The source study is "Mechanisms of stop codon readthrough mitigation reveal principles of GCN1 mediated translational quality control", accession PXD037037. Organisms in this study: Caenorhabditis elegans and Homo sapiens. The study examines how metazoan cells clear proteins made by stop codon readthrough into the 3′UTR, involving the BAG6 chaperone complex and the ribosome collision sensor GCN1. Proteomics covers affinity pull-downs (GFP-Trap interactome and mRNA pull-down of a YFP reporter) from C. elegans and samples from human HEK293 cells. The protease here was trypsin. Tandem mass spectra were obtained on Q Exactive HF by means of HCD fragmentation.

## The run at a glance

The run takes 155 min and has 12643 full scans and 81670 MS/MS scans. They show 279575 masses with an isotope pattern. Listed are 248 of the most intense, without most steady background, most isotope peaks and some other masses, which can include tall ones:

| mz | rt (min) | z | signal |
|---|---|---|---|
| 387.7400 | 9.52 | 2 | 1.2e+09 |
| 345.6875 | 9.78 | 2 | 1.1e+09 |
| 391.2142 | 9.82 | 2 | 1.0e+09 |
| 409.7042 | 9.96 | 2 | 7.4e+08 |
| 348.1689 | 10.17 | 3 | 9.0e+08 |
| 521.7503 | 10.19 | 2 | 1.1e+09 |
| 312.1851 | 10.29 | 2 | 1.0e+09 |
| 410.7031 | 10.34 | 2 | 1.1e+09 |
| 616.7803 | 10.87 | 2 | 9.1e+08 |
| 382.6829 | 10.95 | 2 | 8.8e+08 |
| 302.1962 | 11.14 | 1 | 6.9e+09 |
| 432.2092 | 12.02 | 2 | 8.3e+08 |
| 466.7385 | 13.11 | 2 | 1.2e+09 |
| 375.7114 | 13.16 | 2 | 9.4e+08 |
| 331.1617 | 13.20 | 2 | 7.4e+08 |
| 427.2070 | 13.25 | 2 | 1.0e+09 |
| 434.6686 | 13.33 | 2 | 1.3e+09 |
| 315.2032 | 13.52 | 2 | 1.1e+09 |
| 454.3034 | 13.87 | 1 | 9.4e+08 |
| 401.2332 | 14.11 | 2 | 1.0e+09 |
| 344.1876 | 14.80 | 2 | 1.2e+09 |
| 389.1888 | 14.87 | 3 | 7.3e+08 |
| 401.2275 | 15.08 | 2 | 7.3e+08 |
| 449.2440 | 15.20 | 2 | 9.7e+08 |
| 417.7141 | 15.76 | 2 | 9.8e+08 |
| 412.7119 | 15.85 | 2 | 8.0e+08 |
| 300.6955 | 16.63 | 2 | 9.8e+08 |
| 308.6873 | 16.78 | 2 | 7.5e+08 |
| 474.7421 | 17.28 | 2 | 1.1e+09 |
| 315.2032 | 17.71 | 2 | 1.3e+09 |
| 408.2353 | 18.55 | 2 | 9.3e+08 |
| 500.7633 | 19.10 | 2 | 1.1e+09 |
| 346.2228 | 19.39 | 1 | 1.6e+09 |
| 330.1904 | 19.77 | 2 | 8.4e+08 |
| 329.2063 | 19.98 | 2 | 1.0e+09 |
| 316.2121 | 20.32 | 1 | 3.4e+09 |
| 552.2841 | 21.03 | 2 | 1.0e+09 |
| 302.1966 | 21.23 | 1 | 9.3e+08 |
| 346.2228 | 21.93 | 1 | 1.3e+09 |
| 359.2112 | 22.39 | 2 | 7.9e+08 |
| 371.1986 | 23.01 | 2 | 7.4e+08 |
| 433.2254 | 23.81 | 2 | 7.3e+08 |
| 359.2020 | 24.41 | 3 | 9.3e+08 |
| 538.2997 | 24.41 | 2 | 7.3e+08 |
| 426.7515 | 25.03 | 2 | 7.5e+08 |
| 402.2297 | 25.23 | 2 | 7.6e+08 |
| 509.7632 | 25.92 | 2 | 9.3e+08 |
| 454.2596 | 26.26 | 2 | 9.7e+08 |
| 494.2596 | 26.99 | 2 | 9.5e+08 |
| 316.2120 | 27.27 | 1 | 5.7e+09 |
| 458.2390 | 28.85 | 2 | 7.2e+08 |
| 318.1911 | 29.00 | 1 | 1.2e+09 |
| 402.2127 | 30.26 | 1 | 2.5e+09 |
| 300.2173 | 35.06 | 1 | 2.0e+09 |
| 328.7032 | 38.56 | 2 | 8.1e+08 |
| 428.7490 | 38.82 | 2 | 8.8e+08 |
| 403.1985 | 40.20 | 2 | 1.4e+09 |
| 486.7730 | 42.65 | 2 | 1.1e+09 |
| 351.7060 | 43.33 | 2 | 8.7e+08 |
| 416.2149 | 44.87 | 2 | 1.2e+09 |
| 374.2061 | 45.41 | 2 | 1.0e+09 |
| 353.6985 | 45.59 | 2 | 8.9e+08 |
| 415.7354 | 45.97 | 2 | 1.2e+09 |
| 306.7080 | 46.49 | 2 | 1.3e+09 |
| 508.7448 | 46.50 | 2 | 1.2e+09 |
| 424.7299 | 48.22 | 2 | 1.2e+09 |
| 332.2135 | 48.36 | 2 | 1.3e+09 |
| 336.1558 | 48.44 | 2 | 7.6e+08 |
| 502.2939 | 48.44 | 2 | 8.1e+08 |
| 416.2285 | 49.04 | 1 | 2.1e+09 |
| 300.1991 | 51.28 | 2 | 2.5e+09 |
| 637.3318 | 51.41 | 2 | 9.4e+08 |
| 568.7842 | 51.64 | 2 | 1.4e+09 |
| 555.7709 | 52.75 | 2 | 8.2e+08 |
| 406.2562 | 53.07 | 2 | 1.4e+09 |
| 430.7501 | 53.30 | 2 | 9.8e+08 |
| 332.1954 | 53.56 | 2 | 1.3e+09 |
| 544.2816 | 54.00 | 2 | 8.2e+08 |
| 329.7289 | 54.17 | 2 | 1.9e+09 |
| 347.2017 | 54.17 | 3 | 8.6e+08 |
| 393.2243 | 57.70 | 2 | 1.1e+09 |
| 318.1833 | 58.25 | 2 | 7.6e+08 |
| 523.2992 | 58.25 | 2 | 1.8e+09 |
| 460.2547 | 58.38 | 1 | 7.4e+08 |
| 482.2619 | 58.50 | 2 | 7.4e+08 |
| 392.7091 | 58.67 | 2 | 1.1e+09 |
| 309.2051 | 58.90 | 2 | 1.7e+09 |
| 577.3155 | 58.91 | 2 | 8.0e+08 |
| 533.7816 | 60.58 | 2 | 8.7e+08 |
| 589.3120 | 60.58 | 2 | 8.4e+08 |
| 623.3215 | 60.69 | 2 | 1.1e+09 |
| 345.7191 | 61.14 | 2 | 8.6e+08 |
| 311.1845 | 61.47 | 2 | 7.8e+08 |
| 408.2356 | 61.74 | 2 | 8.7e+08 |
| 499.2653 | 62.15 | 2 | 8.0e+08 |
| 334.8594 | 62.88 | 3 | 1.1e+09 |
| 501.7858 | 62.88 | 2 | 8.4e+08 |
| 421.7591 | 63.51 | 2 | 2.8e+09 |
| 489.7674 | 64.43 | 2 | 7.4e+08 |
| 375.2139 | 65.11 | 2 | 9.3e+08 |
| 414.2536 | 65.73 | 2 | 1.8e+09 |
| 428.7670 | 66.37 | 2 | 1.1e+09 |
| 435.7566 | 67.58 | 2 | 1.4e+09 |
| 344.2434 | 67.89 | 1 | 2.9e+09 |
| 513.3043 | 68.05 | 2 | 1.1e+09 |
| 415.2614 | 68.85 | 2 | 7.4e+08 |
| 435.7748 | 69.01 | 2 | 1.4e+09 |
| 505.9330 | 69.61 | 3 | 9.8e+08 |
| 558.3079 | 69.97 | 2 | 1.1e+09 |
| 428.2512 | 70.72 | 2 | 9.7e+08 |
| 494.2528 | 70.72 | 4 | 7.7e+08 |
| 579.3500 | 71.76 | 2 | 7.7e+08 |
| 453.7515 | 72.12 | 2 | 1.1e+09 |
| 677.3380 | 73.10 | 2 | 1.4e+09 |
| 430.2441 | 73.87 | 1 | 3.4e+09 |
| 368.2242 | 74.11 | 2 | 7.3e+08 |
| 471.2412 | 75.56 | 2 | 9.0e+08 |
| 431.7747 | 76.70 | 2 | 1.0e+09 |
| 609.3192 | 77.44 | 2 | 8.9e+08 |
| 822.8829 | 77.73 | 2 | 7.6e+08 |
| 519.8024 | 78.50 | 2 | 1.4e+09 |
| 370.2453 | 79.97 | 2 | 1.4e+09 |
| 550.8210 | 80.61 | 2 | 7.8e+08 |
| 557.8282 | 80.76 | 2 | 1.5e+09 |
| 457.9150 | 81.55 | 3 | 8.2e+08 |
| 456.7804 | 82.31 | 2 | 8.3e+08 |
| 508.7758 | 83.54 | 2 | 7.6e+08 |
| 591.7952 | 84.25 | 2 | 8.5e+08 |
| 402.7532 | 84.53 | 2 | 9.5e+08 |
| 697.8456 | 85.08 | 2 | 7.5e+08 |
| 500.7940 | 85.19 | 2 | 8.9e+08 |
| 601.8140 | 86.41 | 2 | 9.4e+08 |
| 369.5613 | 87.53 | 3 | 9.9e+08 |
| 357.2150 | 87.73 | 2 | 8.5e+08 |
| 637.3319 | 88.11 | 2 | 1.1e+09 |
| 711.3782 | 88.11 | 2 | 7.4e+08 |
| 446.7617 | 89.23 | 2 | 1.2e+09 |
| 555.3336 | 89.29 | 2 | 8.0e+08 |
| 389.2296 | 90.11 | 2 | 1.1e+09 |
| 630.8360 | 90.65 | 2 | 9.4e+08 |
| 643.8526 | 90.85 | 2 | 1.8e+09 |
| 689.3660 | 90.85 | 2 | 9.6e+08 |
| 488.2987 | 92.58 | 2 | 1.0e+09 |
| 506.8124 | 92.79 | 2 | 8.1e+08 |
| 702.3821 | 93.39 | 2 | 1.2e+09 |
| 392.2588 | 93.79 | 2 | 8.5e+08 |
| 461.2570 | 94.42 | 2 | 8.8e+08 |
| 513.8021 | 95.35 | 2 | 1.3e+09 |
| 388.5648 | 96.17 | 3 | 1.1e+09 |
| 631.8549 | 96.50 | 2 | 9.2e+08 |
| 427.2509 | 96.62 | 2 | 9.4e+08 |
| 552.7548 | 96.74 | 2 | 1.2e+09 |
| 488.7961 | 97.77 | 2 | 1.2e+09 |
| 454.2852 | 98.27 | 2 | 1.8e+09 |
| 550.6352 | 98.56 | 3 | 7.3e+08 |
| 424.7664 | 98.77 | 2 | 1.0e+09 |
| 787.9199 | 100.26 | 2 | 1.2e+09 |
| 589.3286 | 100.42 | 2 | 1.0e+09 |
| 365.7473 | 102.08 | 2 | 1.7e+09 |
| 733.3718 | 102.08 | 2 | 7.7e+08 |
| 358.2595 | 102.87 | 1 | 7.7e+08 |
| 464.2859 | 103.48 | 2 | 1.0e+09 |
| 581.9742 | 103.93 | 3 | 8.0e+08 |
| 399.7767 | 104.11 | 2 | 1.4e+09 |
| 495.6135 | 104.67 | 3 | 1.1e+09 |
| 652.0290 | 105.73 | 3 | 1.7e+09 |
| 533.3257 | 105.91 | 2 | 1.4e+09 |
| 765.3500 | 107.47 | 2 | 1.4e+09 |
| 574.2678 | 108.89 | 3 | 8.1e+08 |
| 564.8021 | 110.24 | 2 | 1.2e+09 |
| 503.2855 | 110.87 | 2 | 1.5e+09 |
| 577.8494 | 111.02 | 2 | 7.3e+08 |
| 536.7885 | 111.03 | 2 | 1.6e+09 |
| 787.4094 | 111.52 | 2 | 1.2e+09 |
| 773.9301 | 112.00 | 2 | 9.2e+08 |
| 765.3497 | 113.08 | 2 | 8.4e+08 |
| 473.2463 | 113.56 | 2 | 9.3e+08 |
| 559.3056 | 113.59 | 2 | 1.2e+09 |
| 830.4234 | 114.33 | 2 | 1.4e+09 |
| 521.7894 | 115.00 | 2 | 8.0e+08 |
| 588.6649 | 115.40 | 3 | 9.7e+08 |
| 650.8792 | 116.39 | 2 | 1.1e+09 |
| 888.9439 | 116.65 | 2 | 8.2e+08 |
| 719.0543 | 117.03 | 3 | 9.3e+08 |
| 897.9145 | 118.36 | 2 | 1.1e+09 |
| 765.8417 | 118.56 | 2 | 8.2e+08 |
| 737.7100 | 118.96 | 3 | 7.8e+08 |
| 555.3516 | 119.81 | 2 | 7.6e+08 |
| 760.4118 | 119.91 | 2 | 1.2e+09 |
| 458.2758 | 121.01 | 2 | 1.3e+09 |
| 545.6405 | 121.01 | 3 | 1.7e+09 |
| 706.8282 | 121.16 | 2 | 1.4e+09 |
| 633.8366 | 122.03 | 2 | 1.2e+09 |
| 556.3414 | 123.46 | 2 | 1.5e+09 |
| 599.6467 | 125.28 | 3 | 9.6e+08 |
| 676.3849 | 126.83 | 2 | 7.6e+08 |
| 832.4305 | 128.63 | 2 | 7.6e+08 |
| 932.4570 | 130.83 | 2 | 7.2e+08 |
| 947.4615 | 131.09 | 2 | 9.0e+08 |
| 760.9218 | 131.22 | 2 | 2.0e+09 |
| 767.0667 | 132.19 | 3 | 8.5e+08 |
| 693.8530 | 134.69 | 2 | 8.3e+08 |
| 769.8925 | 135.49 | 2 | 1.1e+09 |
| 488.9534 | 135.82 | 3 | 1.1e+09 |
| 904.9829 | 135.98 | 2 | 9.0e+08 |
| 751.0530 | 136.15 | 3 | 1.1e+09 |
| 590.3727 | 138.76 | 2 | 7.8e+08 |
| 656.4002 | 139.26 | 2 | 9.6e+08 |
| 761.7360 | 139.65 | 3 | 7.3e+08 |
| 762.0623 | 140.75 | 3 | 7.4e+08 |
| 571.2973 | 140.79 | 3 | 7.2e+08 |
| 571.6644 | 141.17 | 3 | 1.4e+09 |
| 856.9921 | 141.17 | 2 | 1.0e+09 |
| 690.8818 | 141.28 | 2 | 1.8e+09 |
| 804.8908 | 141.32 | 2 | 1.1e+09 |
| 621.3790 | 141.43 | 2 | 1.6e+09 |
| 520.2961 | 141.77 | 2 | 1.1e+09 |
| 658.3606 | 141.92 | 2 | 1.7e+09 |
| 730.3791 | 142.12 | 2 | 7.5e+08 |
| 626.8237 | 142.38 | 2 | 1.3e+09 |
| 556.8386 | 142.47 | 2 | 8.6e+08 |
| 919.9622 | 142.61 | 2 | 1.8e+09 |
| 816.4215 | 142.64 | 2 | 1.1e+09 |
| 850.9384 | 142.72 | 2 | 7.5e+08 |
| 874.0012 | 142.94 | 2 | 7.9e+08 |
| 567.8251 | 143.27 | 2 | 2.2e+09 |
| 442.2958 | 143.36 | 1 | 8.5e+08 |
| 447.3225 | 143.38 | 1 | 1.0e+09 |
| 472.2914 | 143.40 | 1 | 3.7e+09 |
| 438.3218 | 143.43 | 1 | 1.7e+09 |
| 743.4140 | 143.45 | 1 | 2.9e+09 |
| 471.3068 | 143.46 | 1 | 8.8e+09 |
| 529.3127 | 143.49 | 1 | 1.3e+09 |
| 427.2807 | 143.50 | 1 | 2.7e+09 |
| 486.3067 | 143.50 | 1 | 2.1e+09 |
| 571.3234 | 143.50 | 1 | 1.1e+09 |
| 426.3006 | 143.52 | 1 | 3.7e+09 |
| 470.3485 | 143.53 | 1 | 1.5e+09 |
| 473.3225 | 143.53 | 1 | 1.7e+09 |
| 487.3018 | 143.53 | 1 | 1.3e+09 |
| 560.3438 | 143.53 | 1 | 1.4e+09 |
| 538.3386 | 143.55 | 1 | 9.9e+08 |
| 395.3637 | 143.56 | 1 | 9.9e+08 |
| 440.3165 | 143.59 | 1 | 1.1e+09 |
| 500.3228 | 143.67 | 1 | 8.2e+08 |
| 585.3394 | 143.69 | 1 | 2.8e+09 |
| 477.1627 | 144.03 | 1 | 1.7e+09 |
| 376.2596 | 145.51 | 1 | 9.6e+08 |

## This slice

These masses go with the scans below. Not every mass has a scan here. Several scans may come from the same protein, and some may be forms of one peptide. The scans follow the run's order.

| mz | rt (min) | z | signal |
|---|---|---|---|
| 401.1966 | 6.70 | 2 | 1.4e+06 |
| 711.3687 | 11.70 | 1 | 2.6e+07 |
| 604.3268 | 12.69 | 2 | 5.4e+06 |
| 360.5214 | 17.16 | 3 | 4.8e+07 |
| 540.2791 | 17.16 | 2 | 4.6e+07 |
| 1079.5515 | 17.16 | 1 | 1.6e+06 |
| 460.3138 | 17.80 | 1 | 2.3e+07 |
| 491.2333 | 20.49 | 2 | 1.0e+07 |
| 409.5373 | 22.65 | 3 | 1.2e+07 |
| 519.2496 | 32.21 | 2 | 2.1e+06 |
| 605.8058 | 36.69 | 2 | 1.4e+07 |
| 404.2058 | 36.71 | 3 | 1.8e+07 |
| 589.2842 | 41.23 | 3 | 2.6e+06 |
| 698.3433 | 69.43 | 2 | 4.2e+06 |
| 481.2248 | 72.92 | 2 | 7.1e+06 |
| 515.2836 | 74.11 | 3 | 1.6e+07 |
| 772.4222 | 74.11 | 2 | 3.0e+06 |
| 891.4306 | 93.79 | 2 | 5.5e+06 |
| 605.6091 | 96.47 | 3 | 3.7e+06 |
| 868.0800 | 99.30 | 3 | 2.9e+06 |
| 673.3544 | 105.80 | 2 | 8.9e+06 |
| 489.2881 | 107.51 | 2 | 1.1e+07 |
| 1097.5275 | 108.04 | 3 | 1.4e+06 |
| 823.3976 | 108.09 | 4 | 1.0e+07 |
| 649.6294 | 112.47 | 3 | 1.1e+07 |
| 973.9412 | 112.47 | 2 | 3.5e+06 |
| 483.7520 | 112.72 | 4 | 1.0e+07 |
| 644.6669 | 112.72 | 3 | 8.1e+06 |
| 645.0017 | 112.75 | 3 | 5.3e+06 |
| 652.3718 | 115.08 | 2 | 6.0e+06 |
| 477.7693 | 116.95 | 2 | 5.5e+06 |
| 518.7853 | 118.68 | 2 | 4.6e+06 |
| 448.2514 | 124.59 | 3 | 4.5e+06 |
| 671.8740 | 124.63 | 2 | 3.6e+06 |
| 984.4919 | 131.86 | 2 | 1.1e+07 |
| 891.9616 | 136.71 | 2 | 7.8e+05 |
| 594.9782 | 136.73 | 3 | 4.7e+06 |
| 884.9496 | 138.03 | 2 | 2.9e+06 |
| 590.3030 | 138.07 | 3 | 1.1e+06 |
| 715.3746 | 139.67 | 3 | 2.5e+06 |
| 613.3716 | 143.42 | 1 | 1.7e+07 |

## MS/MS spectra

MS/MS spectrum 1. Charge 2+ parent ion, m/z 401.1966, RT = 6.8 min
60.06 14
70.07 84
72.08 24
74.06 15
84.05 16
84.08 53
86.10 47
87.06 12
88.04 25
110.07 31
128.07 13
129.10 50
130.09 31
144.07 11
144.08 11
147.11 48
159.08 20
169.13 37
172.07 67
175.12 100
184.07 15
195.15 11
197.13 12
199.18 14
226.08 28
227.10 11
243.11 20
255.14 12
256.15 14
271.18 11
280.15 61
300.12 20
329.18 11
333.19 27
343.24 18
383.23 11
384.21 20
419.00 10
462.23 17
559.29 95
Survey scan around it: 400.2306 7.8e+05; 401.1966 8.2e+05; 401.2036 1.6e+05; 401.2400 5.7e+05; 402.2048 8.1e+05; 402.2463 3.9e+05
What each peak is: 175.12 = y1, 333.19 = y3, 462.23 = y4, 559.29 = y5, 280.15 = y5²⁺, 172.07 = b2, 243.11 = b3, 226.08 = b3-NH3, 87.06 = a1, 144.08 = a2, 159.08 = AS internal, 227.10 = PE internal, 70.07 = P immonium, 84.05 = E-H2O immonium
Top candidate: NGAPEASR (very high, 99%)

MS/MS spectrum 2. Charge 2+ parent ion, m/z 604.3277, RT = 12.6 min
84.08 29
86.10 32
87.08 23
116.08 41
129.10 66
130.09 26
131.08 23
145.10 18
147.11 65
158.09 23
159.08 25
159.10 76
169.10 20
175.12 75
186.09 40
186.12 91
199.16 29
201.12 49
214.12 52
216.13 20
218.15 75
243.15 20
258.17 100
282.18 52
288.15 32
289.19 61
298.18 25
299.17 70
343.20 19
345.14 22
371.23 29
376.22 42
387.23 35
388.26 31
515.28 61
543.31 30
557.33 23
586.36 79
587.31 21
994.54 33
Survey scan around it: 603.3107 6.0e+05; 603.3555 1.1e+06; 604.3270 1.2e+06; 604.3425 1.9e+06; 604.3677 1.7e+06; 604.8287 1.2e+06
What each peak is: 147.11 = y1, 994.54 = y9, 214.12 = b2, 129.10 = y1-H2O, 130.09 = y1-NH3, 186.12 = a2, 84.08 = K-NH3 immonium
Top candidate: NVAGVHEEPKK (low, 60%); else none of these (low, 40%)

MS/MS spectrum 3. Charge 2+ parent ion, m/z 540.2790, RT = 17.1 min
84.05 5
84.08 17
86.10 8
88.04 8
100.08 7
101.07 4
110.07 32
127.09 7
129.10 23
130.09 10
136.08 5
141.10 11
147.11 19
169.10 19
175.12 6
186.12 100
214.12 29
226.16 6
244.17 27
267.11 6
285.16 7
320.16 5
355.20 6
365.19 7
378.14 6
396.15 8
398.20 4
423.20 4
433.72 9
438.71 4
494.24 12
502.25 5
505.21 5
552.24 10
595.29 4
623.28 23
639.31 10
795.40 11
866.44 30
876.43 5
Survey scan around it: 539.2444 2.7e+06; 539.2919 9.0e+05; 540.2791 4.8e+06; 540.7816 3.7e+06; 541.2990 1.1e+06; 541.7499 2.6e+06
What each peak is: 147.11 = y1, 244.17 = y2, 502.25 = y4, 639.31 = y5, 320.16 = y5²⁺, 795.40 = y7, 398.20 = y7²⁺, 866.44 = y8, 433.72 = y8²⁺, 214.12 = b2, 285.16 = b3, 129.10 = y1-H2O, 130.09 = y1-NH3, 226.16 = y2-H2O, 355.20 = y3-H2O, 186.12 = a2, 267.11 = HE internal, 365.19 = AGVH internal, 378.14 = HEE-H2O internal, 396.15 = HEE internal, 423.20 = GVHE internal, 84.05 = E-H2O immonium, 84.08 = K-NH3 immonium, 110.07 = H immonium
Top candidate: NVAGVHEEPK (very high, 99%)

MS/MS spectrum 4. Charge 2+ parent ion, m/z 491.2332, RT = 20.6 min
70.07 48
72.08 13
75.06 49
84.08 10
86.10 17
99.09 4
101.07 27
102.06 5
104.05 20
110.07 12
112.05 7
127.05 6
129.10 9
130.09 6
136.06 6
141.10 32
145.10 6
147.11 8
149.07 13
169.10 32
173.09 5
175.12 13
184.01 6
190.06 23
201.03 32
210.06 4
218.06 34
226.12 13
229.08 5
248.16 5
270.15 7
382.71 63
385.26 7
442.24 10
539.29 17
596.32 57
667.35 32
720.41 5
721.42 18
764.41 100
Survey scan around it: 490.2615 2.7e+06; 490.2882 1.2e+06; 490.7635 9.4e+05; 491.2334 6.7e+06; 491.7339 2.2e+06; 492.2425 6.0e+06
What each peak is: 175.12 = y1, 442.24 = y4, 539.29 = y5, 270.15 = y5²⁺, 596.32 = y6, 667.35 = y7, 764.41 = y8, 382.71 = y8²⁺, 218.06 = b2, 190.06 = a2, 141.10 = PA-CO internal, 169.10 = PA internal, 226.12 = PAG internal, 70.07 = P immonium
Top candidate: GC[Carbamidomethyl]PAGPP[Oxidation]GPR (moderate, 70%); else none of these (very low, 30%)

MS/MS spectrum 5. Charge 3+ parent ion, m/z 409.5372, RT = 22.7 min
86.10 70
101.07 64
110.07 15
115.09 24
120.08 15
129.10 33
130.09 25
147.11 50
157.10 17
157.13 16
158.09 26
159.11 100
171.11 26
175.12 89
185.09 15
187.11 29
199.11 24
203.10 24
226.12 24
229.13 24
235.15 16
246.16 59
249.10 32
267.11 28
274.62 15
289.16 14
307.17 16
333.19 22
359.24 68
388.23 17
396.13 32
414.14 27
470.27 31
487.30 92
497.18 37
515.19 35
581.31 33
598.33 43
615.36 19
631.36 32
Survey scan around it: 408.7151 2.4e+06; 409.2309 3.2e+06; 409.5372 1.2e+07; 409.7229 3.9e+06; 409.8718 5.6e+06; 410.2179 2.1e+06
What each peak is: 175.12 = y1, 246.16 = y2, 359.24 = y3, 487.30 = y4, 615.36 = y5, 267.11 = b2, 414.14 = b3, 515.19 = b4, 158.09 = y1-NH3, 229.13 = y2-NH3, 470.27 = y4-NH3, 598.33 = y5-NH3, 249.10 = b2-H2O, 396.13 = b3-H2O, 497.18 = b4-H2O, 171.11 = TP-CO internal, 199.11 = TP internal, 226.12 = PQ internal, 86.10 = L/I immonium, 101.07 = Q immonium, 110.07 = H immonium
Top candidate: EHM[Oxidation]TPQQLAR (very high, 99%)

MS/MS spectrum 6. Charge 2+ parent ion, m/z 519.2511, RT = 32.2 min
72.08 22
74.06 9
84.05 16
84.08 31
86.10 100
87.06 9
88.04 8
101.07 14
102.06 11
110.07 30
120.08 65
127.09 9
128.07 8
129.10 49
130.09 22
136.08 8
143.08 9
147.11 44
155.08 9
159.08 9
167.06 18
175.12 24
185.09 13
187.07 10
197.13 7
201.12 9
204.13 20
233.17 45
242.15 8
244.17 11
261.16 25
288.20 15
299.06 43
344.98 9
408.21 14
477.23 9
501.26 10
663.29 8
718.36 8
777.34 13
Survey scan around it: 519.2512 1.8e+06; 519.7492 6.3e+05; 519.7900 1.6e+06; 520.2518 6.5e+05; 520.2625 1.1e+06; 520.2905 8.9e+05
What each peak is: 147.11 = y1, 477.23 = y4, 663.29 = y6, 261.16 = b2, 777.34 = b7, 129.10 = y1-H2O, 130.09 = y1-NH3, 233.17 = a2, 159.08 = GE-CO internal, 187.07 = GE internal, 74.06 = T immonium, 84.05 = E-H2O immonium, 84.08 = K-NH3 immonium, 86.10 = L/I immonium, 87.06 = N immonium, 88.04 = D immonium, 102.06 = E immonium, 120.08 = F immonium
Top candidate: LFNGETDNK (very high, 99%)

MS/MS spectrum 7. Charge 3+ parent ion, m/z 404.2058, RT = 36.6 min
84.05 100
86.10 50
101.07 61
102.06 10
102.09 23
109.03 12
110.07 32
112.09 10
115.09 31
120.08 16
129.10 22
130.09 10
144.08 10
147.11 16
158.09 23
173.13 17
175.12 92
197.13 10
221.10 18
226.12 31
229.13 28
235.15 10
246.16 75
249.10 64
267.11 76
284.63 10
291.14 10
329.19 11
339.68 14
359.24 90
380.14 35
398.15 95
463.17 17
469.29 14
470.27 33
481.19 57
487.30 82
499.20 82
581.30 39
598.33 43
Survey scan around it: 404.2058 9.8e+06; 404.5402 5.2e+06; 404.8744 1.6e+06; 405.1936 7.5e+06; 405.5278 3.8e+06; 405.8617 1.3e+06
Relative to scan 5, the neutral mass is about 15.99 Da lighter. Recurring here: scan 5's b2, y1, y2, y3 and y4. Shifted by that mass: that scan's b3 to 398.15, b4 to 499.20.
What each peak is: 175.12 = y1, 246.16 = y2, 359.24 = y3, 487.30 = y4, 267.11 = b2, 398.15 = b3, 499.20 = b4, 158.09 = y1-NH3, 229.13 = y2-NH3, 469.29 = y4-H2O, 470.27 = y4-NH3, 598.33 = y5-NH3, 249.10 = b2-H2O, 380.14 = b3-H2O, 481.19 = b4-H2O, 102.06 = a1, 226.12 = PQ internal, 84.05 = E-H2O immonium, 86.10 = L/I immonium, 101.07 = Q immonium, 110.07 = H immonium, 112.09 = R-NH3 immonium
Top candidate: EHMTPQQLAR (very high, 99%)

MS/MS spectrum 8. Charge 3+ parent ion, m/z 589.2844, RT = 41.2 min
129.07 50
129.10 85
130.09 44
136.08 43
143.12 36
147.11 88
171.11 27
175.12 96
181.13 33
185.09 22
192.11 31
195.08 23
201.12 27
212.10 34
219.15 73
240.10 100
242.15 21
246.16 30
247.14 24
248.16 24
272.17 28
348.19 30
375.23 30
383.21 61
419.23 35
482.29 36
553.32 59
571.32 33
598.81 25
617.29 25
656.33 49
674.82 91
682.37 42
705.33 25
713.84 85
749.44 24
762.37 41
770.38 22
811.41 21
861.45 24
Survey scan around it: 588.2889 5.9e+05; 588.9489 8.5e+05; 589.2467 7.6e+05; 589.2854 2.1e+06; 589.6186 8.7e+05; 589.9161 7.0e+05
What each peak is: 147.11 = y1, 762.37 = y6, 861.45 = y7, 674.82 = y12²⁺, 247.14 = b2, 129.10 = y1-H2O, 130.09 = y1-NH3, 617.29 = y11-H2O²⁺, 219.15 = a2
Top candidate: VFGNPSSSEVSENREK (high, 90%)

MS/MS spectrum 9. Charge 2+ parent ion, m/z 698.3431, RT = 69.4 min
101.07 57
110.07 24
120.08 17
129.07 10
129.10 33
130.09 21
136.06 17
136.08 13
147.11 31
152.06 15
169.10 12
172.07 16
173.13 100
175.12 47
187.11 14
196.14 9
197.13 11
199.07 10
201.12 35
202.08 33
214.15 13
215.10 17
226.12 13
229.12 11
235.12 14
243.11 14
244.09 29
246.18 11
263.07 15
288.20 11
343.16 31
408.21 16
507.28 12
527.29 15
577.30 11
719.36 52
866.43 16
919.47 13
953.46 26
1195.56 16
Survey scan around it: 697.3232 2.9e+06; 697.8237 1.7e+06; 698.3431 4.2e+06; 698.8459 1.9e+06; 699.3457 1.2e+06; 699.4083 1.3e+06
What each peak is: 147.11 = y1, 408.21 = y4, 507.28 = y5, 719.36 = y7, 866.43 = y8, 953.46 = y9, 1195.56 = y12, 201.12 = b2, 129.10 = y1-H2O, 130.09 = y1-NH3, 173.13 = a2, 243.11 = NGA internal, 120.08 = F immonium
Top candidate: TVNGASFPDVSSSK (very high, 99%)

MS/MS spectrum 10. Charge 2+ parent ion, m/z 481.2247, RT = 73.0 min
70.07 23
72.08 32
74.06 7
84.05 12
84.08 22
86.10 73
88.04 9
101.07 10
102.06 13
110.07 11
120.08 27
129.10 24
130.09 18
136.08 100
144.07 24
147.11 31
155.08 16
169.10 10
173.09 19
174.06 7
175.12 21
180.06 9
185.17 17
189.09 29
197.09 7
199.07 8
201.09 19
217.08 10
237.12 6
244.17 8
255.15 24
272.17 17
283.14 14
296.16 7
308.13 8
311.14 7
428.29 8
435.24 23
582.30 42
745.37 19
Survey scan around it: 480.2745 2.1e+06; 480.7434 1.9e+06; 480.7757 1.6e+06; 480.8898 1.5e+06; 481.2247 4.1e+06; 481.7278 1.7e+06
What each peak is: 175.12 = y1, 272.17 = y2, 435.24 = y3, 582.30 = y4, 745.37 = y5, 217.08 = b2, 255.15 = y2-NH3, 283.14 = y4-NH3²⁺, 199.07 = b2-H2O, 88.04 = a1, 189.09 = a2, 311.14 = YF internal, 70.07 = P immonium, 74.06 = T immonium, 120.08 = F immonium, 136.08 = Y immonium
Top candidate: DTYFYPR (very high, 99%)

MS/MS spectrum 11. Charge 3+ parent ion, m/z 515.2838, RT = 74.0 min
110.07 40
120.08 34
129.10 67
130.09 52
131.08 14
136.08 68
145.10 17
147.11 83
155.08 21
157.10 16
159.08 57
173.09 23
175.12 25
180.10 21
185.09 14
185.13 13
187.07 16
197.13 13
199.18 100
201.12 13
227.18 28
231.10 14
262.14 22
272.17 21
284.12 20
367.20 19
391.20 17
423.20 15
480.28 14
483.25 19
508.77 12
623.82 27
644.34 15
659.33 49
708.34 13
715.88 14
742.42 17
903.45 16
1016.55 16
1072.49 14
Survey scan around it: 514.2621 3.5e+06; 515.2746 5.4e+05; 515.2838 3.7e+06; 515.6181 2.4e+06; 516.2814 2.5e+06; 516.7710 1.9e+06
What each peak is: 147.11 = y1, 903.45 = y7, 1016.55 = y8, 508.77 = y8²⁺, 623.82 = y10²⁺, 659.33 = y11²⁺, 715.88 = y12²⁺, 227.18 = b2, 129.10 = y1-H2O, 130.09 = y1-NH3, 199.18 = a2
Top candidate: LLATELEDREQVK (very high, 99%)

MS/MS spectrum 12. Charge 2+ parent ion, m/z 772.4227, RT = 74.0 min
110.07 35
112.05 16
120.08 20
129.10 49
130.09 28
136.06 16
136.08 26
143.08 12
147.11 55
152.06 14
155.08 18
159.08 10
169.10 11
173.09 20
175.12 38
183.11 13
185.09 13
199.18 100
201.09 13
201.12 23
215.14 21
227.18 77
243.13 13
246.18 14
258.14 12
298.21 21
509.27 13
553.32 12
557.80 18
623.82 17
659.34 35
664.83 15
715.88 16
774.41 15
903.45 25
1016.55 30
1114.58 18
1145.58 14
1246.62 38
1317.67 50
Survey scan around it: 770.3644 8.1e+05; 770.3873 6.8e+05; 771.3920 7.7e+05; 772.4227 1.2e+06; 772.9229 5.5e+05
Same neutral mass as scan 11, at another charge and at about the same time. Recurring here: scan 11's b2, y1, y7, y10²⁺, y11²⁺ and y12²⁺.
What each peak is: 147.11 = y1, 246.18 = y2, 774.41 = y6, 903.45 = y7, 1145.58 = y9, 1246.62 = y10, 623.82 = y10²⁺, 1317.67 = y11, 659.34 = y11²⁺, 715.88 = y12²⁺, 227.18 = b2, 298.21 = b3, 129.10 = y1-H2O, 130.09 = y1-NH3, 199.18 = a2, 155.08 = AT-H2O internal, 173.09 = AT internal, 215.14 = EL-CO internal, 243.13 = EL internal
Top candidate: LLATELEDREQVK (very high, 99%)

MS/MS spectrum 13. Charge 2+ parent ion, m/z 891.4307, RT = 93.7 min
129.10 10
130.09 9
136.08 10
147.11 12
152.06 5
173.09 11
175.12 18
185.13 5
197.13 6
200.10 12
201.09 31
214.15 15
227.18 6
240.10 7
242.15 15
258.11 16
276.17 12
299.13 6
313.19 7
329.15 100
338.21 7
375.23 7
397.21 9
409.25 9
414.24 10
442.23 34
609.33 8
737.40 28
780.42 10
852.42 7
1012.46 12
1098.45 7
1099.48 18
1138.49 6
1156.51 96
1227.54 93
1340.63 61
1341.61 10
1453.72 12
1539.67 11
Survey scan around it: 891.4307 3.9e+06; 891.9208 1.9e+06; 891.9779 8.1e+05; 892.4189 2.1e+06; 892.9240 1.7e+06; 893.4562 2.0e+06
What each peak is: 175.12 = y1, 276.17 = y2, 375.23 = y3, 609.33 = y5, 737.40 = y6, 852.42 = y7, 1012.46 = y8, 1099.48 = y9, 1156.51 = y10, 1227.54 = y11, 1340.63 = y12, 1453.72 = y13, 201.09 = b2, 329.15 = b3, 442.23 = b4, 1138.49 = y10-H2O, 173.09 = a2, 185.13 = LA internal, 214.15 = QI-CO internal, 227.18 = IL internal, 240.10 = EQ-H2O internal, 242.15 = QI internal, 258.11 = EQ internal
Top candidate: AEQILAGSC[Carbamidomethyl]DQSFVTR (very high, 99%)

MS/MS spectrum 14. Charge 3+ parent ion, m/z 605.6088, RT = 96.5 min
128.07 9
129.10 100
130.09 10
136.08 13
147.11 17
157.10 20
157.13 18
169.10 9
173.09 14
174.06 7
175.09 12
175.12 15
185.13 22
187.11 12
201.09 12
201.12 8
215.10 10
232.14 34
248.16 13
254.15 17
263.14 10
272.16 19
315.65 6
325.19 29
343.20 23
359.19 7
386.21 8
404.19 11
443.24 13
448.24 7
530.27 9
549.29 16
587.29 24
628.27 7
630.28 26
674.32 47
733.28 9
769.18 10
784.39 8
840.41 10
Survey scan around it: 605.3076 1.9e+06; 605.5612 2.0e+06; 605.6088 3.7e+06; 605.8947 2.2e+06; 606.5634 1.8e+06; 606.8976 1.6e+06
What each peak is: -
Top candidate: no peptide assigned
A peptide near this m/z would explain some peaks: LAAENGLDLSGVSGSGPGGR (3+, m/z 605.31): 175.12 = y1, 185.13 = b2, 232.14 = y2, 386.21 = y4, 443.24 = y5, 587.29 = y7, 674.32 = y8, 784.39 = b8

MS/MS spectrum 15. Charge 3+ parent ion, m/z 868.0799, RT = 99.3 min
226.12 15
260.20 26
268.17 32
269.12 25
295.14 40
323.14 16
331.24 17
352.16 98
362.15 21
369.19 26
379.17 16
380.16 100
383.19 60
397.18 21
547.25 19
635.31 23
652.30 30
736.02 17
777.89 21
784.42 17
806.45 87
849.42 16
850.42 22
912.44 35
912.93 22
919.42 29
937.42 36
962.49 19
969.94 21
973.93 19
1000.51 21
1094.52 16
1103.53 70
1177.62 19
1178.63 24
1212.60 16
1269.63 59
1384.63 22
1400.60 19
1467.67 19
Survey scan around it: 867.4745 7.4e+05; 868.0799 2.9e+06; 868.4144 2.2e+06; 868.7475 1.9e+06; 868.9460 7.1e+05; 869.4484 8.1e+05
What each peak is: 260.20 = y2, 331.24 = y3, 806.45 = y8, 1000.51 = y10, 1212.60 = y12, 1269.63 = y13, 635.31 = y13²⁺, 777.89 = y16²⁺, 912.44 = y19²⁺, 969.94 = y20²⁺, 1103.53 = y23²⁺, 269.12 = b3, 397.18 = b5, 1094.52 = y23-H2O²⁺, 379.17 = b5-H2O, 380.16 = b5-NH3, 369.19 = a5, 226.12 = GAP internal, 268.17 = PGL internal, 383.19 = PGLD internal, 547.25 = P[Oxidation]GYAAA internal
Top candidate: GPNGAPGLDGPDGLDGPDGHP[Oxidation]GYAAAIK (very low, 35%); else none of these (moderate, 65%)

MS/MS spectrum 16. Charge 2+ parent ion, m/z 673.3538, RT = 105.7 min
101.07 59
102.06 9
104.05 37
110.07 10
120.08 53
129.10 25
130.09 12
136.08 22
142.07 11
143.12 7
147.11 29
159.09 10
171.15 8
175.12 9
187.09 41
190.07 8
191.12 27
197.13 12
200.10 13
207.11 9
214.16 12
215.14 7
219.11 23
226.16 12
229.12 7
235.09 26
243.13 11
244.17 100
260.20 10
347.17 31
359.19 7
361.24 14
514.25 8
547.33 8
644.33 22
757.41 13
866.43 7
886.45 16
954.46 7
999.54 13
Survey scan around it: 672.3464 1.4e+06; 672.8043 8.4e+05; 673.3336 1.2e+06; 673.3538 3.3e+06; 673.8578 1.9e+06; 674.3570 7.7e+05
What each peak is: 147.11 = y1, 244.17 = y2, 359.19 = y3, 644.33 = y6, 757.41 = y7, 886.45 = y8, 999.54 = y9, 219.11 = b2, 347.17 = b3, 129.10 = y1-H2O, 130.09 = y1-NH3, 226.16 = y2-H2O, 191.12 = a2, 200.10 = AQ internal, 215.14 = IE-CO internal, 229.12 = VE internal, 243.13 = IE internal, 101.07 = Q immonium, 102.06 = E immonium, 120.08 = F immonium
Top candidate: FAQIELGVEDPK (very high, 99%)

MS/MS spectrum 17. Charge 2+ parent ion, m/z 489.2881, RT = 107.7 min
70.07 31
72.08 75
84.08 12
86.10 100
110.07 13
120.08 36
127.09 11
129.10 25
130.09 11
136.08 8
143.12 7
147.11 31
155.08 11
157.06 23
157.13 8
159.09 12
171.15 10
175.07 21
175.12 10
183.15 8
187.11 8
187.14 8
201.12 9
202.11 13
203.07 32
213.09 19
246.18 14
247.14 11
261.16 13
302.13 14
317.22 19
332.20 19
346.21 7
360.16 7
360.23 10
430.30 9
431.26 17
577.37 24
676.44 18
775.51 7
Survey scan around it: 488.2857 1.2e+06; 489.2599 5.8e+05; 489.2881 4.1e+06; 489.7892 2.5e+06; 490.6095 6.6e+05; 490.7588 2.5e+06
What each peak is: 147.11 = y1, 246.18 = y2, 317.22 = y3, 430.30 = y4, 577.37 = y5, 676.44 = y6, 775.51 = y7, 203.07 = b2, 302.13 = b3, 129.10 = y1-H2O, 130.09 = y1-NH3, 175.07 = a2, 247.14 = VF internal, 261.16 = FL internal, 332.20 = FLA internal, 346.21 = VVF internal, 360.23 = VFL internal, 72.08 = V immonium, 84.08 = K-NH3 immonium, 86.10 = L/I immonium, 120.08 = F immonium
Top candidate: SDVVFLAVK (very high, 99%)

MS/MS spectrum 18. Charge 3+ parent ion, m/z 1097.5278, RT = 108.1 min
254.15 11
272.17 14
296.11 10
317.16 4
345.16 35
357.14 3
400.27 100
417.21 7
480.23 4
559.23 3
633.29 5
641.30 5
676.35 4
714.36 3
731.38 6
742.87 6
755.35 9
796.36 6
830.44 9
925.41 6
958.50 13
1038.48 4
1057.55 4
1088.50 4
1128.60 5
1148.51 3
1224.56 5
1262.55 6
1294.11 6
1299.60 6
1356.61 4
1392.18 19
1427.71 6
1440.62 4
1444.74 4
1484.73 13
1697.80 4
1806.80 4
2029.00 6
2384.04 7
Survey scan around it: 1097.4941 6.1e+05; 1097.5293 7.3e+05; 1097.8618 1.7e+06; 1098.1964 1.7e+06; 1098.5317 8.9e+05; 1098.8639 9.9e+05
What each peak is: 400.27 = y3, 731.38 = y6, 830.44 = y7, 958.50 = y8, 1057.55 = y9, 1128.60 = y10, 1427.71 = y13, 714.36 = y13²⁺, 1484.73 = y14, 742.87 = y14²⁺, 2029.00 = y20, 1294.11 = y25²⁺, 1392.18 = y27²⁺, 345.16 = b3, 1148.51 = b10, 1262.55 = b11, 1806.80 = b17, 317.16 = a3, 254.15 = PVG internal, 357.14 = GPSD internal, 417.21 = YPVG internal, 641.30 = PVGSYH internal
Top candidate: IAC[Carbamidomethyl]YPVGSYHNPSFGGVGPSDAVQVESDPRK (high, 90%)

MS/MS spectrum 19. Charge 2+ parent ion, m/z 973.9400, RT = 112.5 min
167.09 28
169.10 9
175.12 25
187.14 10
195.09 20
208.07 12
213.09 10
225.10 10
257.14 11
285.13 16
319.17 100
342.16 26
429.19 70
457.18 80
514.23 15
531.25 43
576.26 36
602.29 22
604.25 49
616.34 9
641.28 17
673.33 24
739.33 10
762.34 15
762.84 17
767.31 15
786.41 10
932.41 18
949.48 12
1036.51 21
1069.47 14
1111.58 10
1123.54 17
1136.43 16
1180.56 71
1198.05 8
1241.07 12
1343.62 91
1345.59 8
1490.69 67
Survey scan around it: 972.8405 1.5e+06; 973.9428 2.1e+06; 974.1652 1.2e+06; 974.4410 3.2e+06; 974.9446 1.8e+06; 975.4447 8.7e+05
What each peak is: 175.12 = y1, 319.17 = y3, 531.25 = y5, 602.29 = y6, 673.33 = y7, 786.41 = y8, 949.48 = y9, 1036.51 = y10, 1123.54 = y11, 1180.56 = y12, 1343.62 = y13, 1490.69 = y14, 457.18 = b4, 604.25 = b5, 767.31 = b6, 1345.59 = b12, 514.23 = y5-NH3, 429.19 = a4, 576.26 = a5, 739.33 = a6, 167.09 = GH-CO internal, 169.10 = AP internal, 195.09 = GH internal, 213.09 = PD internal, 257.14 = HF-CO internal, 285.13 = HF internal, 342.16 = FGH internal
Top candidate: DFGHFYGSSYIAAPDGSR (very high, 99%)

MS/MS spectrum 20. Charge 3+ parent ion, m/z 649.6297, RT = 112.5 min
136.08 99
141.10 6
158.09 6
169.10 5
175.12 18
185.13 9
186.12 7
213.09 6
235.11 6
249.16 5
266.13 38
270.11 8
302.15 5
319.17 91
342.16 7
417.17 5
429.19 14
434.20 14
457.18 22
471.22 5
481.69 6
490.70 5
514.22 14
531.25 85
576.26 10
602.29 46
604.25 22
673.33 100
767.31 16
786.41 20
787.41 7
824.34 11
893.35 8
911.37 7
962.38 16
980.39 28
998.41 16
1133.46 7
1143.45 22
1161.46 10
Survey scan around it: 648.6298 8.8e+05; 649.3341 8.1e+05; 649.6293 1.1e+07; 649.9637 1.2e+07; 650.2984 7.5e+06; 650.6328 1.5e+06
The same neutral mass as scan 19, in a different charge state and at about the same time. The peaks in common include scan 19's b5, b6, y1, y3, y5, y6, y7 and y8.
What each peak is: 175.12 = y1, 319.17 = y3, 434.20 = y4, 531.25 = y5, 266.13 = y5²⁺, 602.29 = y6, 673.33 = y7, 786.41 = y8, 457.18 = b4, 604.25 = b5, 767.31 = b6, 824.34 = b7, 911.37 = b8, 998.41 = b9, 1161.46 = b10, 158.09 = y1-NH3, 302.15 = y3-NH3, 417.17 = y4-NH3, 514.22 = y5-NH3, 893.35 = b8-H2O, 980.39 = b9-H2O, 490.70 = b9-H2O²⁺, 1143.45 = b10-H2O, 235.11 = a2, 429.19 = a4, 576.26 = a5, 141.10 = AP-CO internal, 169.10 = AP internal, 185.13 = IA internal, 213.09 = PD internal, 270.11 = PDG internal, 342.16 = FGH internal, 136.08 = Y immonium
Top candidate: DFGHFYGSSYIAAPDGSR (very high, 99%)

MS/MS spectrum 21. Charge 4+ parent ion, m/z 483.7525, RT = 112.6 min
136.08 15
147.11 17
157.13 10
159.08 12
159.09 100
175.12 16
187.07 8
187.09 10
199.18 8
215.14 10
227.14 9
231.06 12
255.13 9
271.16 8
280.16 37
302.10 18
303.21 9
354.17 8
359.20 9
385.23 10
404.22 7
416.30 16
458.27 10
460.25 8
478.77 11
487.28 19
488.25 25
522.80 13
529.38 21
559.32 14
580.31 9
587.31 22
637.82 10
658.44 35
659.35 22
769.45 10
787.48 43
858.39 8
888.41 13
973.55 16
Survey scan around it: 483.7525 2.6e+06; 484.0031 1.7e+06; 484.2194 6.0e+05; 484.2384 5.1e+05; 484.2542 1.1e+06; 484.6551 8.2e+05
What each peak is: 147.11 = y1, 303.21 = y2, 416.30 = y3, 529.38 = y4, 973.55 = y7, 487.28 = y7²⁺, 522.80 = y8²⁺, 580.31 = y9²⁺, 637.82 = y10²⁺, 359.20 = b3, 488.25 = b4, 587.31 = b5, 888.41 = b8, 769.45 = y6-H2O, 385.23 = y6-H2O²⁺, 478.77 = y7-NH3²⁺, 460.25 = a4, 559.32 = a5, 159.08 = AD-CO internal, 187.07 = AD internal, 231.06 = DD internal, 302.10 = ADD internal, 159.09 = W immonium
Top candidate: TTREVADDAWEELLRK (very high, 99%)

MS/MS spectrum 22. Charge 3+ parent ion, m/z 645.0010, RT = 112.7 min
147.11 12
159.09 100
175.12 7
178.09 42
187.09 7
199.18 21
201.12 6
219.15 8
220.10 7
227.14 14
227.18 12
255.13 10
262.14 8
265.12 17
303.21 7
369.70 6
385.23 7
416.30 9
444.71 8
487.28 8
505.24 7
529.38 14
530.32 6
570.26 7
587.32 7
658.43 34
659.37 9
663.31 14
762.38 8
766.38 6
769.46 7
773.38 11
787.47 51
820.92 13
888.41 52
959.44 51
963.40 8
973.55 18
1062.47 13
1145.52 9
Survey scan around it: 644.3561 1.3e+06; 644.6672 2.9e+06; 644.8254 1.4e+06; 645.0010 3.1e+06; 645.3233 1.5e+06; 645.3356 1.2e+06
What each peak is: 147.11 = y1, 303.21 = y2, 416.30 = y3, 529.38 = y4, 787.47 = y6, 973.55 = y7, 487.28 = y7²⁺, 587.32 = b5, 773.38 = b7, 888.41 = b8, 444.71 = b8²⁺, 959.44 = b9, 1145.52 = b10, 769.46 = y6-H2O, 385.23 = y6-H2O²⁺, 199.18 = LL-CO internal, 227.18 = LL internal, 159.09 = W immonium
Top candidate: TTREVADDAWEELLRK isolated at M+1 (very high, 99%)

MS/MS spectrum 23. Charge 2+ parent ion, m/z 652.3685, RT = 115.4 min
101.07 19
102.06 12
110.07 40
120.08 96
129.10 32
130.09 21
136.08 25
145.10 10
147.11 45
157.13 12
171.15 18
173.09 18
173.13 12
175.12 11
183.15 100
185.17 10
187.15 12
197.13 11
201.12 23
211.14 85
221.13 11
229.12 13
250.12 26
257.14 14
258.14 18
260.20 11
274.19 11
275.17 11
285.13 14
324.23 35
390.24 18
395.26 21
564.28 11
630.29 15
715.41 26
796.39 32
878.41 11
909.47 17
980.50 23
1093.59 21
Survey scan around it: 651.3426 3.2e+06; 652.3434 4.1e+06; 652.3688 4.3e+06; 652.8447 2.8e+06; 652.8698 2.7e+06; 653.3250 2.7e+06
What each peak is: 147.11 = y1, 796.39 = y8, 909.47 = y9, 980.50 = y10, 1093.59 = y11, 211.14 = b2, 324.23 = b3, 395.26 = b4, 129.10 = y1-H2O, 130.09 = y1-NH3, 183.15 = a2, 136.08 = Y immonium
Top candidate: PLLAIGYADGSVK (very high, 99%)

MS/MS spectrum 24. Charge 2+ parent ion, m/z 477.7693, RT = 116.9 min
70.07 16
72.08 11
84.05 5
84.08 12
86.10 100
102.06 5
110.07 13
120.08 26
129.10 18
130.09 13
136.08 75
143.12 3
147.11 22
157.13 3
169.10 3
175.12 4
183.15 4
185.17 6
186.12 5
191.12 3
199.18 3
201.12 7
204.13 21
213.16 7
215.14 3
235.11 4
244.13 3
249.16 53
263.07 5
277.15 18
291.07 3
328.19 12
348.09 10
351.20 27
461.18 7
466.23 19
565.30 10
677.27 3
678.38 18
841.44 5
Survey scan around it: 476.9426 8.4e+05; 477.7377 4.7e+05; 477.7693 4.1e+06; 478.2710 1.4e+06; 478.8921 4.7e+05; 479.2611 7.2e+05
What each peak is: 147.11 = y1, 204.13 = y2, 351.20 = y3, 466.23 = y4, 565.30 = y5, 678.38 = y6, 841.44 = y7, 277.15 = b2, 129.10 = y1-H2O, 130.09 = y1-NH3, 186.12 = y2-H2O, 249.16 = a2, 185.17 = LV-CO internal, 213.16 = LV internal, 328.19 = LVD internal, 72.08 = V immonium, 84.08 = K-NH3 immonium, 86.10 = L/I immonium, 120.08 = F immonium, 136.08 = Y immonium
Top candidate: LYLVDFGK (very high, 99%)

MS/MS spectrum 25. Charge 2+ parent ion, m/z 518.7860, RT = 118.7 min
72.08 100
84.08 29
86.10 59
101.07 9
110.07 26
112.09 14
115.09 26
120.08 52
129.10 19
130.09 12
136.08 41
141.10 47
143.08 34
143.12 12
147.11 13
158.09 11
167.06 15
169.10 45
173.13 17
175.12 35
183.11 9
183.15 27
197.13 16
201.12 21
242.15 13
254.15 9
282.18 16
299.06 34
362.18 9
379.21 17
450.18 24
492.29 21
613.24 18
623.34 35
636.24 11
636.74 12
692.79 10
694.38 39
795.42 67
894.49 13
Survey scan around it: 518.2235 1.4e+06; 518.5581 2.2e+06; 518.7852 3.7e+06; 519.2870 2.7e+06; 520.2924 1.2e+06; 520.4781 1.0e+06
What each peak is: 175.12 = y1, 379.21 = y3, 492.29 = y4, 623.34 = y5, 795.42 = y7, 894.49 = y8, 143.08 = b2, 242.15 = b3, 158.09 = y1-NH3, 362.18 = y3-NH3, 115.09 = a2, 173.13 = VT-CO internal, 183.11 = VT-H2O internal, 201.12 = VT internal, 72.08 = V immonium, 86.10 = L/I immonium, 112.09 = R-NH3 immonium, 120.08 = F immonium
Top candidate: AAVTAMLFGR (very high, 99%)

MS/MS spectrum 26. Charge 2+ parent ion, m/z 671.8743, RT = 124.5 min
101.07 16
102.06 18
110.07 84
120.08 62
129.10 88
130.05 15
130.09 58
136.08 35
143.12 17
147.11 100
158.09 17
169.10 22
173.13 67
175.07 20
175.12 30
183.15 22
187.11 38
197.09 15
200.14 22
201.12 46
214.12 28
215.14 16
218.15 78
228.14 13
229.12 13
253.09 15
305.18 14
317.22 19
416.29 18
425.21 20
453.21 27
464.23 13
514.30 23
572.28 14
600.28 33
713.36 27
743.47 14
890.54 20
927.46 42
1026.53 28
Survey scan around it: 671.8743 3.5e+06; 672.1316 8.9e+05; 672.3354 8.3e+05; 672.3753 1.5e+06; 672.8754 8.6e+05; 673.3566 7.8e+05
What each peak is: 147.11 = y1, 218.15 = y2, 317.22 = y3, 416.29 = y4, 743.47 = y7, 890.54 = y8, 514.30 = y9²⁺, 201.12 = b2, 453.21 = b4, 600.28 = b5, 713.36 = b6, 927.46 = b8, 464.23 = b8²⁺, 1026.53 = b9, 129.10 = y1-H2O, 130.09 = y1-NH3, 200.14 = y2-H2O, 173.13 = a2, 425.21 = a4, 572.28 = a5, 229.12 = LD internal, 253.09 = DH internal, 110.07 = H immonium, 120.08 = F immonium
Top candidate: SLDHFIVDVVAK (very high, 99%)

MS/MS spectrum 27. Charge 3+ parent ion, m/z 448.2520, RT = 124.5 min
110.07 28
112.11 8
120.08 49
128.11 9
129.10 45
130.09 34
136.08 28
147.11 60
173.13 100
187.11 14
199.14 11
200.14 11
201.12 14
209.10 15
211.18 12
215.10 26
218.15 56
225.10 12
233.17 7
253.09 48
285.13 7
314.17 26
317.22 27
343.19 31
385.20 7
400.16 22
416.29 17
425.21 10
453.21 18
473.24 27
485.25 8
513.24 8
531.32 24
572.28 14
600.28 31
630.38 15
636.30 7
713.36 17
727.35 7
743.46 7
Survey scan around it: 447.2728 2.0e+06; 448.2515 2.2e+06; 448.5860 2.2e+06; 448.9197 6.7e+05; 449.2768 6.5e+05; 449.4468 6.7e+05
The same neutral mass as scan 26, in a different charge state and at about the same time. Shared peaks include that scan's b4, b5, b6, y1, y2, y3, y4 and y7.
What each peak is: 147.11 = y1, 218.15 = y2, 317.22 = y3, 416.29 = y4, 531.32 = y5, 630.38 = y6, 743.46 = y7, 201.12 = b2, 453.21 = b4, 600.28 = b5, 713.36 = b6, 129.10 = y1-H2O, 130.09 = y1-NH3, 200.14 = y2-H2O, 173.13 = a2, 425.21 = a4, 572.28 = a5, 187.11 = VD-CO internal, 199.14 = VV internal, 215.10 = VD internal, 225.10 = DH-CO internal, 253.09 = DH internal, 285.13 = HF internal, 314.17 = VDV internal, 400.16 = DHF internal, 513.24 = LDHF internal, 110.07 = H immonium, 120.08 = F immonium
Top candidate: SLDHFIVDVVAK (very high, 99%)

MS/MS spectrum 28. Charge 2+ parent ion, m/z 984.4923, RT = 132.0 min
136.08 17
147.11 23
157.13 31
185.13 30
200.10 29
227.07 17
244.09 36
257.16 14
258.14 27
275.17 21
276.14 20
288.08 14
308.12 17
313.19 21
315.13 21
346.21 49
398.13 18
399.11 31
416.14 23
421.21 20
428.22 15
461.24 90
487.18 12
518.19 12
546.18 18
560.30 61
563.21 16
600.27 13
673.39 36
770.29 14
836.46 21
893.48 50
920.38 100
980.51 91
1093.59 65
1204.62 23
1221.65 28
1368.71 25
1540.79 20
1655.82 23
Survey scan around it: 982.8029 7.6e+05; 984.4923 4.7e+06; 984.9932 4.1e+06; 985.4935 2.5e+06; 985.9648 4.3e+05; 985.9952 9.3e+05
What each peak is: 147.11 = y1, 275.17 = y2, 346.21 = y3, 461.24 = y4, 560.30 = y5, 673.39 = y6, 836.46 = y7, 893.48 = y8, 980.51 = y9, 1093.59 = y10, 1221.65 = y11, 1368.71 = y12, 185.13 = b2, 313.19 = b3, 428.22 = b4, 600.27 = b6, 257.16 = y2-H2O, 258.14 = y2-NH3, 1204.62 = y11-NH3, 157.13 = a2, 200.10 = AQ internal, 244.09 = QD internal, 276.14 = FQ internal, 288.08 = DGD internal, 308.12 = SGY internal, 315.13 = AQD internal, 416.14 = QDGD internal, 421.21 = LSGY internal, 136.08 = Y immonium
Top candidate: LAQDGDFQLSGYIVDAQK (very high, 99%)

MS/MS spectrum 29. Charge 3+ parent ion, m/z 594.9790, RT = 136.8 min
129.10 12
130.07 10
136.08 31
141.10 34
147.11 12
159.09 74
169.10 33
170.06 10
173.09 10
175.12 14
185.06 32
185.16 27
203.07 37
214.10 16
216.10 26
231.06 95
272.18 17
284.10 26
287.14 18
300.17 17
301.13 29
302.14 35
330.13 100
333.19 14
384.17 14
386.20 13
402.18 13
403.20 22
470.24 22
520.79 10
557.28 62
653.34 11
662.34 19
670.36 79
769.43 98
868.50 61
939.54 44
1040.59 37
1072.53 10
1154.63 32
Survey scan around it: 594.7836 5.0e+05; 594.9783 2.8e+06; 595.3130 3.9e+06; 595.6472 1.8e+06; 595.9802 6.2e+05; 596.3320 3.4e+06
What each peak is: 175.12 = y1, 333.19 = y3, 470.24 = y4, 557.28 = y5, 670.36 = y6, 769.43 = y7, 868.50 = y8, 939.54 = y9, 1040.59 = y10, 520.79 = y10²⁺, 1154.63 = y11, 231.06 = b2, 330.13 = b3, 653.34 = y6-NH3, 662.34 = y12-NH3²⁺, 203.07 = a2, 302.14 = a3, 173.09 = TA internal, 216.10 = NT internal, 287.14 = NTA internal, 300.17 = IW internal, 301.13 = WN internal, 384.17 = WNT-H2O internal, 386.20 = NTAV internal, 402.18 = WNT internal, 159.09 = W immonium
Top candidate: DDVIWNTAVVISHTGR (very high, 99%)

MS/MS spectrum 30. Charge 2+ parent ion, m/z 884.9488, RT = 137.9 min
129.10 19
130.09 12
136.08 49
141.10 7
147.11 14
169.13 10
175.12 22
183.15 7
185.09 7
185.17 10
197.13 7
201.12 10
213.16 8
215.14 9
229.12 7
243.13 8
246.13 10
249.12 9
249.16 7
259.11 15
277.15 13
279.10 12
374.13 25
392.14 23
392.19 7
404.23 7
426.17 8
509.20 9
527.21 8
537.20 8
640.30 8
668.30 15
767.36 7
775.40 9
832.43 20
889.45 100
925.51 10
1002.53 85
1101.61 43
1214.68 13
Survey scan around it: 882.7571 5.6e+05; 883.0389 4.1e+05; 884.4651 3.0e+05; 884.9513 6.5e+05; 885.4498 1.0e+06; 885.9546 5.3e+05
What each peak is: 175.12 = y1, 404.23 = y4, 775.40 = y9, 832.43 = y10, 889.45 = y11, 1002.53 = y12, 1101.61 = y13, 1214.68 = y14, 668.30 = b5, 767.36 = b6, 259.11 = b2-H2O, 374.13 = b3-H2O, 537.20 = b4-H2O, 249.12 = a2, 640.30 = a5, 185.17 = LV-CO internal, 213.16 = LV internal, 249.16 = YL-CO internal, 277.15 = YL internal, 279.10 = DY internal, 426.17 = FDY internal, 136.08 = Y immonium
Top candidate: EFDYLVIGGGSGGIASAR (high, 90%)

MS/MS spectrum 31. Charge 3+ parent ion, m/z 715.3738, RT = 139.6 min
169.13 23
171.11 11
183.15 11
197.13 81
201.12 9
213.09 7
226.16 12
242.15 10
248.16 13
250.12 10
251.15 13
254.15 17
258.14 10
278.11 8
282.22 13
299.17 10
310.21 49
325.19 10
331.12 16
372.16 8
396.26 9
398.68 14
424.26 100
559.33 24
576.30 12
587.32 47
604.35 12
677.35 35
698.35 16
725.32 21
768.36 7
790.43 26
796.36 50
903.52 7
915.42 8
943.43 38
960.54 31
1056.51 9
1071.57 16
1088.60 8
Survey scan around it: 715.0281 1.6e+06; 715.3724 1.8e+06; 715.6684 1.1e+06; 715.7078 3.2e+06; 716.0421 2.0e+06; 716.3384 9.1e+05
What each peak is: 248.16 = y2, 576.30 = y5, 677.35 = y6, 790.43 = y7, 903.52 = y8, 960.54 = y9, 1088.60 = y10, 251.15 = b2, 725.32 = b7, 796.36 = b8, 398.68 = b8²⁺, 943.43 = b9, 1056.51 = b10, 1071.57 = y10-NH3, 768.36 = a8, 299.17 = LQG internal, 331.12 = DTN internal
Top candidate: LHGSDTNAFLQGLITNDVTK (very high, 99%)

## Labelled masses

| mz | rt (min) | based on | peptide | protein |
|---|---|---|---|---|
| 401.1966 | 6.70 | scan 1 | NGAPEASR | col-106 |
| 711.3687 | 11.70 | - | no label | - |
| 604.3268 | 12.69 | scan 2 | NVAGVHEEPKK (uncertain) | HIG1 domain-containing protein (Q21524), if the peptide is right |
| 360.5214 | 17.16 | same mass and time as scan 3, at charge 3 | NVAGVHEEPK | HIG1 domain-containing protein (Q21524) |
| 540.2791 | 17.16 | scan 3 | NVAGVHEEPK | HIG1 domain-containing protein (Q21524) |
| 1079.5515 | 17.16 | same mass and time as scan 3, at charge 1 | NVAGVHEEPK | HIG1 domain-containing protein (Q21524) |
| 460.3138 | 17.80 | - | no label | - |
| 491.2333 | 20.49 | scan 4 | GC[Carbamidomethyl]PAGPP[Oxidation]GPR (uncertain) | col-106, if the peptide is right |
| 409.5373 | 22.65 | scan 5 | EHM[Oxidation]TPQQLAR | HIG1 domain-containing protein (Q21524) |
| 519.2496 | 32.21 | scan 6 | LFNGETDNK | gsr-1 |
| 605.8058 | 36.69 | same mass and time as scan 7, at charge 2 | EHMTPQQLAR | HIG1 domain-containing protein (Q21524) |
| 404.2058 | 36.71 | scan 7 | EHMTPQQLAR | HIG1 domain-containing protein (Q21524) |
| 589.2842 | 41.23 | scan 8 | VFGNPSSSEVSENREK | Aminomethyltransferase folate-binding domain-containing protein (G5EE11) |
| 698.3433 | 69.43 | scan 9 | TVNGASFPDVSSSK | EGF-like domain-containing protein (Q21884) |
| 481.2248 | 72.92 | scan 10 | DTYFYPR | inx-8 |
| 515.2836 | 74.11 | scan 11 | LLATELEDREQVK | Small-subunit processome Utp12 domain-containing protein (Q19433) |
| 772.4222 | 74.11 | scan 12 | LLATELEDREQVK | Small-subunit processome Utp12 domain-containing protein (Q19433) |
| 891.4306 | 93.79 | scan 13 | AEQILAGSC[Carbamidomethyl]DQSFVTR | FH2 domain-containing protein (Q9N362) |
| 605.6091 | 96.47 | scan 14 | no label | - |
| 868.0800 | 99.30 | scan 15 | GPNGAPGLDGPDGLDGPDGHP[Oxidation]GYAAAIK (only a guess) | col-106, if the peptide is right |
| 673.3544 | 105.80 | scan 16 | FAQIELGVEDPK | Small-subunit processome Utp12 domain-containing protein (Q19433) |
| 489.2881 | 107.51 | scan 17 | SDVVFLAVK | pycr-1 |
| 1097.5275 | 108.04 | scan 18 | IAC[Carbamidomethyl]YPVGSYHNPSFGGVGPSDAVQVESDPRK | FH2 domain-containing protein (Q9N362) |
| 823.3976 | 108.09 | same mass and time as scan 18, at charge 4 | IAC[Carbamidomethyl]YPVGSYHNPSFGGVGPSDAVQVESDPRK | FH2 domain-containing protein (Q9N362) |
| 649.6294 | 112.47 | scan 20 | DFGHFYGSSYIAAPDGSR | upb-1 |
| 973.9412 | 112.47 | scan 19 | DFGHFYGSSYIAAPDGSR | upb-1 |
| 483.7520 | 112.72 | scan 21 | TTREVADDAWEELLRK | col-106 |
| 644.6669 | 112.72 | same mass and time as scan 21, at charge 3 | TTREVADDAWEELLRK | col-106 |
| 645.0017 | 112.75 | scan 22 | TTREVADDAWEELLRK isolated at M+1 | col-106 |
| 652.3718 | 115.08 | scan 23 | PLLAIGYADGSVK | Small-subunit processome Utp12 domain-containing protein (Q19433) |
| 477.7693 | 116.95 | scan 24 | LYLVDFGK | tofu-6 |
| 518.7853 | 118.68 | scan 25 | AAVTAMLFGR | col-106 |
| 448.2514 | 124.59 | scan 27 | SLDHFIVDVVAK | Small-subunit processome Utp12 domain-containing protein (Q19433) |
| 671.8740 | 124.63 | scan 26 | SLDHFIVDVVAK | Small-subunit processome Utp12 domain-containing protein (Q19433) |
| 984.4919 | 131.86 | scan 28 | LAQDGDFQLSGYIVDAQK | upb-1 |
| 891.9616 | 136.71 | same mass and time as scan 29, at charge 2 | DDVIWNTAVVISHTGR | upb-1 |
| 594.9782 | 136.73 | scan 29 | DDVIWNTAVVISHTGR | upb-1 |
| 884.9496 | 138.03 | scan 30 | EFDYLVIGGGSGGIASAR | gsr-1 |
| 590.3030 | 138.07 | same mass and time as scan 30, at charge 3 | EFDYLVIGGGSGGIASAR | gsr-1 |
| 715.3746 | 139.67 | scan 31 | LHGSDTNAFLQGLITNDVTK | Aminomethyltransferase folate-binding domain-containing protein (G5EE11) |
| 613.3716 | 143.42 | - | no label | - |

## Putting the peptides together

- Scans 1, 21, 22 and 25: 3 peptides of Nematode cuticle collagen N-terminal domain-containing protein (col-106, Q8MXT6). These scans cover residues 43-76 of its 296 residues. Scans 4 and 15 may belong here too.
- Scans 3, 5 and 7: 2 peptides of HIG1 domain-containing protein (CELE_M05D6.5, Q21524). These scans cover residues 10-19 and 28-37 of its 143 residues. Scan 2 may belong here too.
- Scans 6 and 30: 2 peptides of Glutathione reductase, mitochondrial (gsr-1, Q93379). These scans cover residues 20-37 and 342-350 of its 473 residues.
- Scans 8 and 31: 2 peptides of Aminomethyltransferase folate-binding domain-containing protein (CELE_F39H2.3, G5EE11). These scans cover residues 17-36 and 126-141 of its 280 residues.
- Scans 11, 12, 16, 23, 26 and 27: 4 peptides of Small-subunit processome Utp12 domain-containing protein (CELE_F13H8.2, Q19433). These scans cover residues 73-85, 789-800, 890-902 and 904-915 of its 929 residues.
- Scans 13 and 18: 2 peptides of FH2 domain-containing protein (CELE_Y55F3AM.13, Q9N362). These scans cover residues 20-50 and 288-303 of its 354 residues.
- Scans 19, 20, 28 and 29: 3 peptides of Beta-ureidopropionase (upb-1, Q19437). These scans cover residues 48-65, 176-191 and 311-328 of its 387 residues.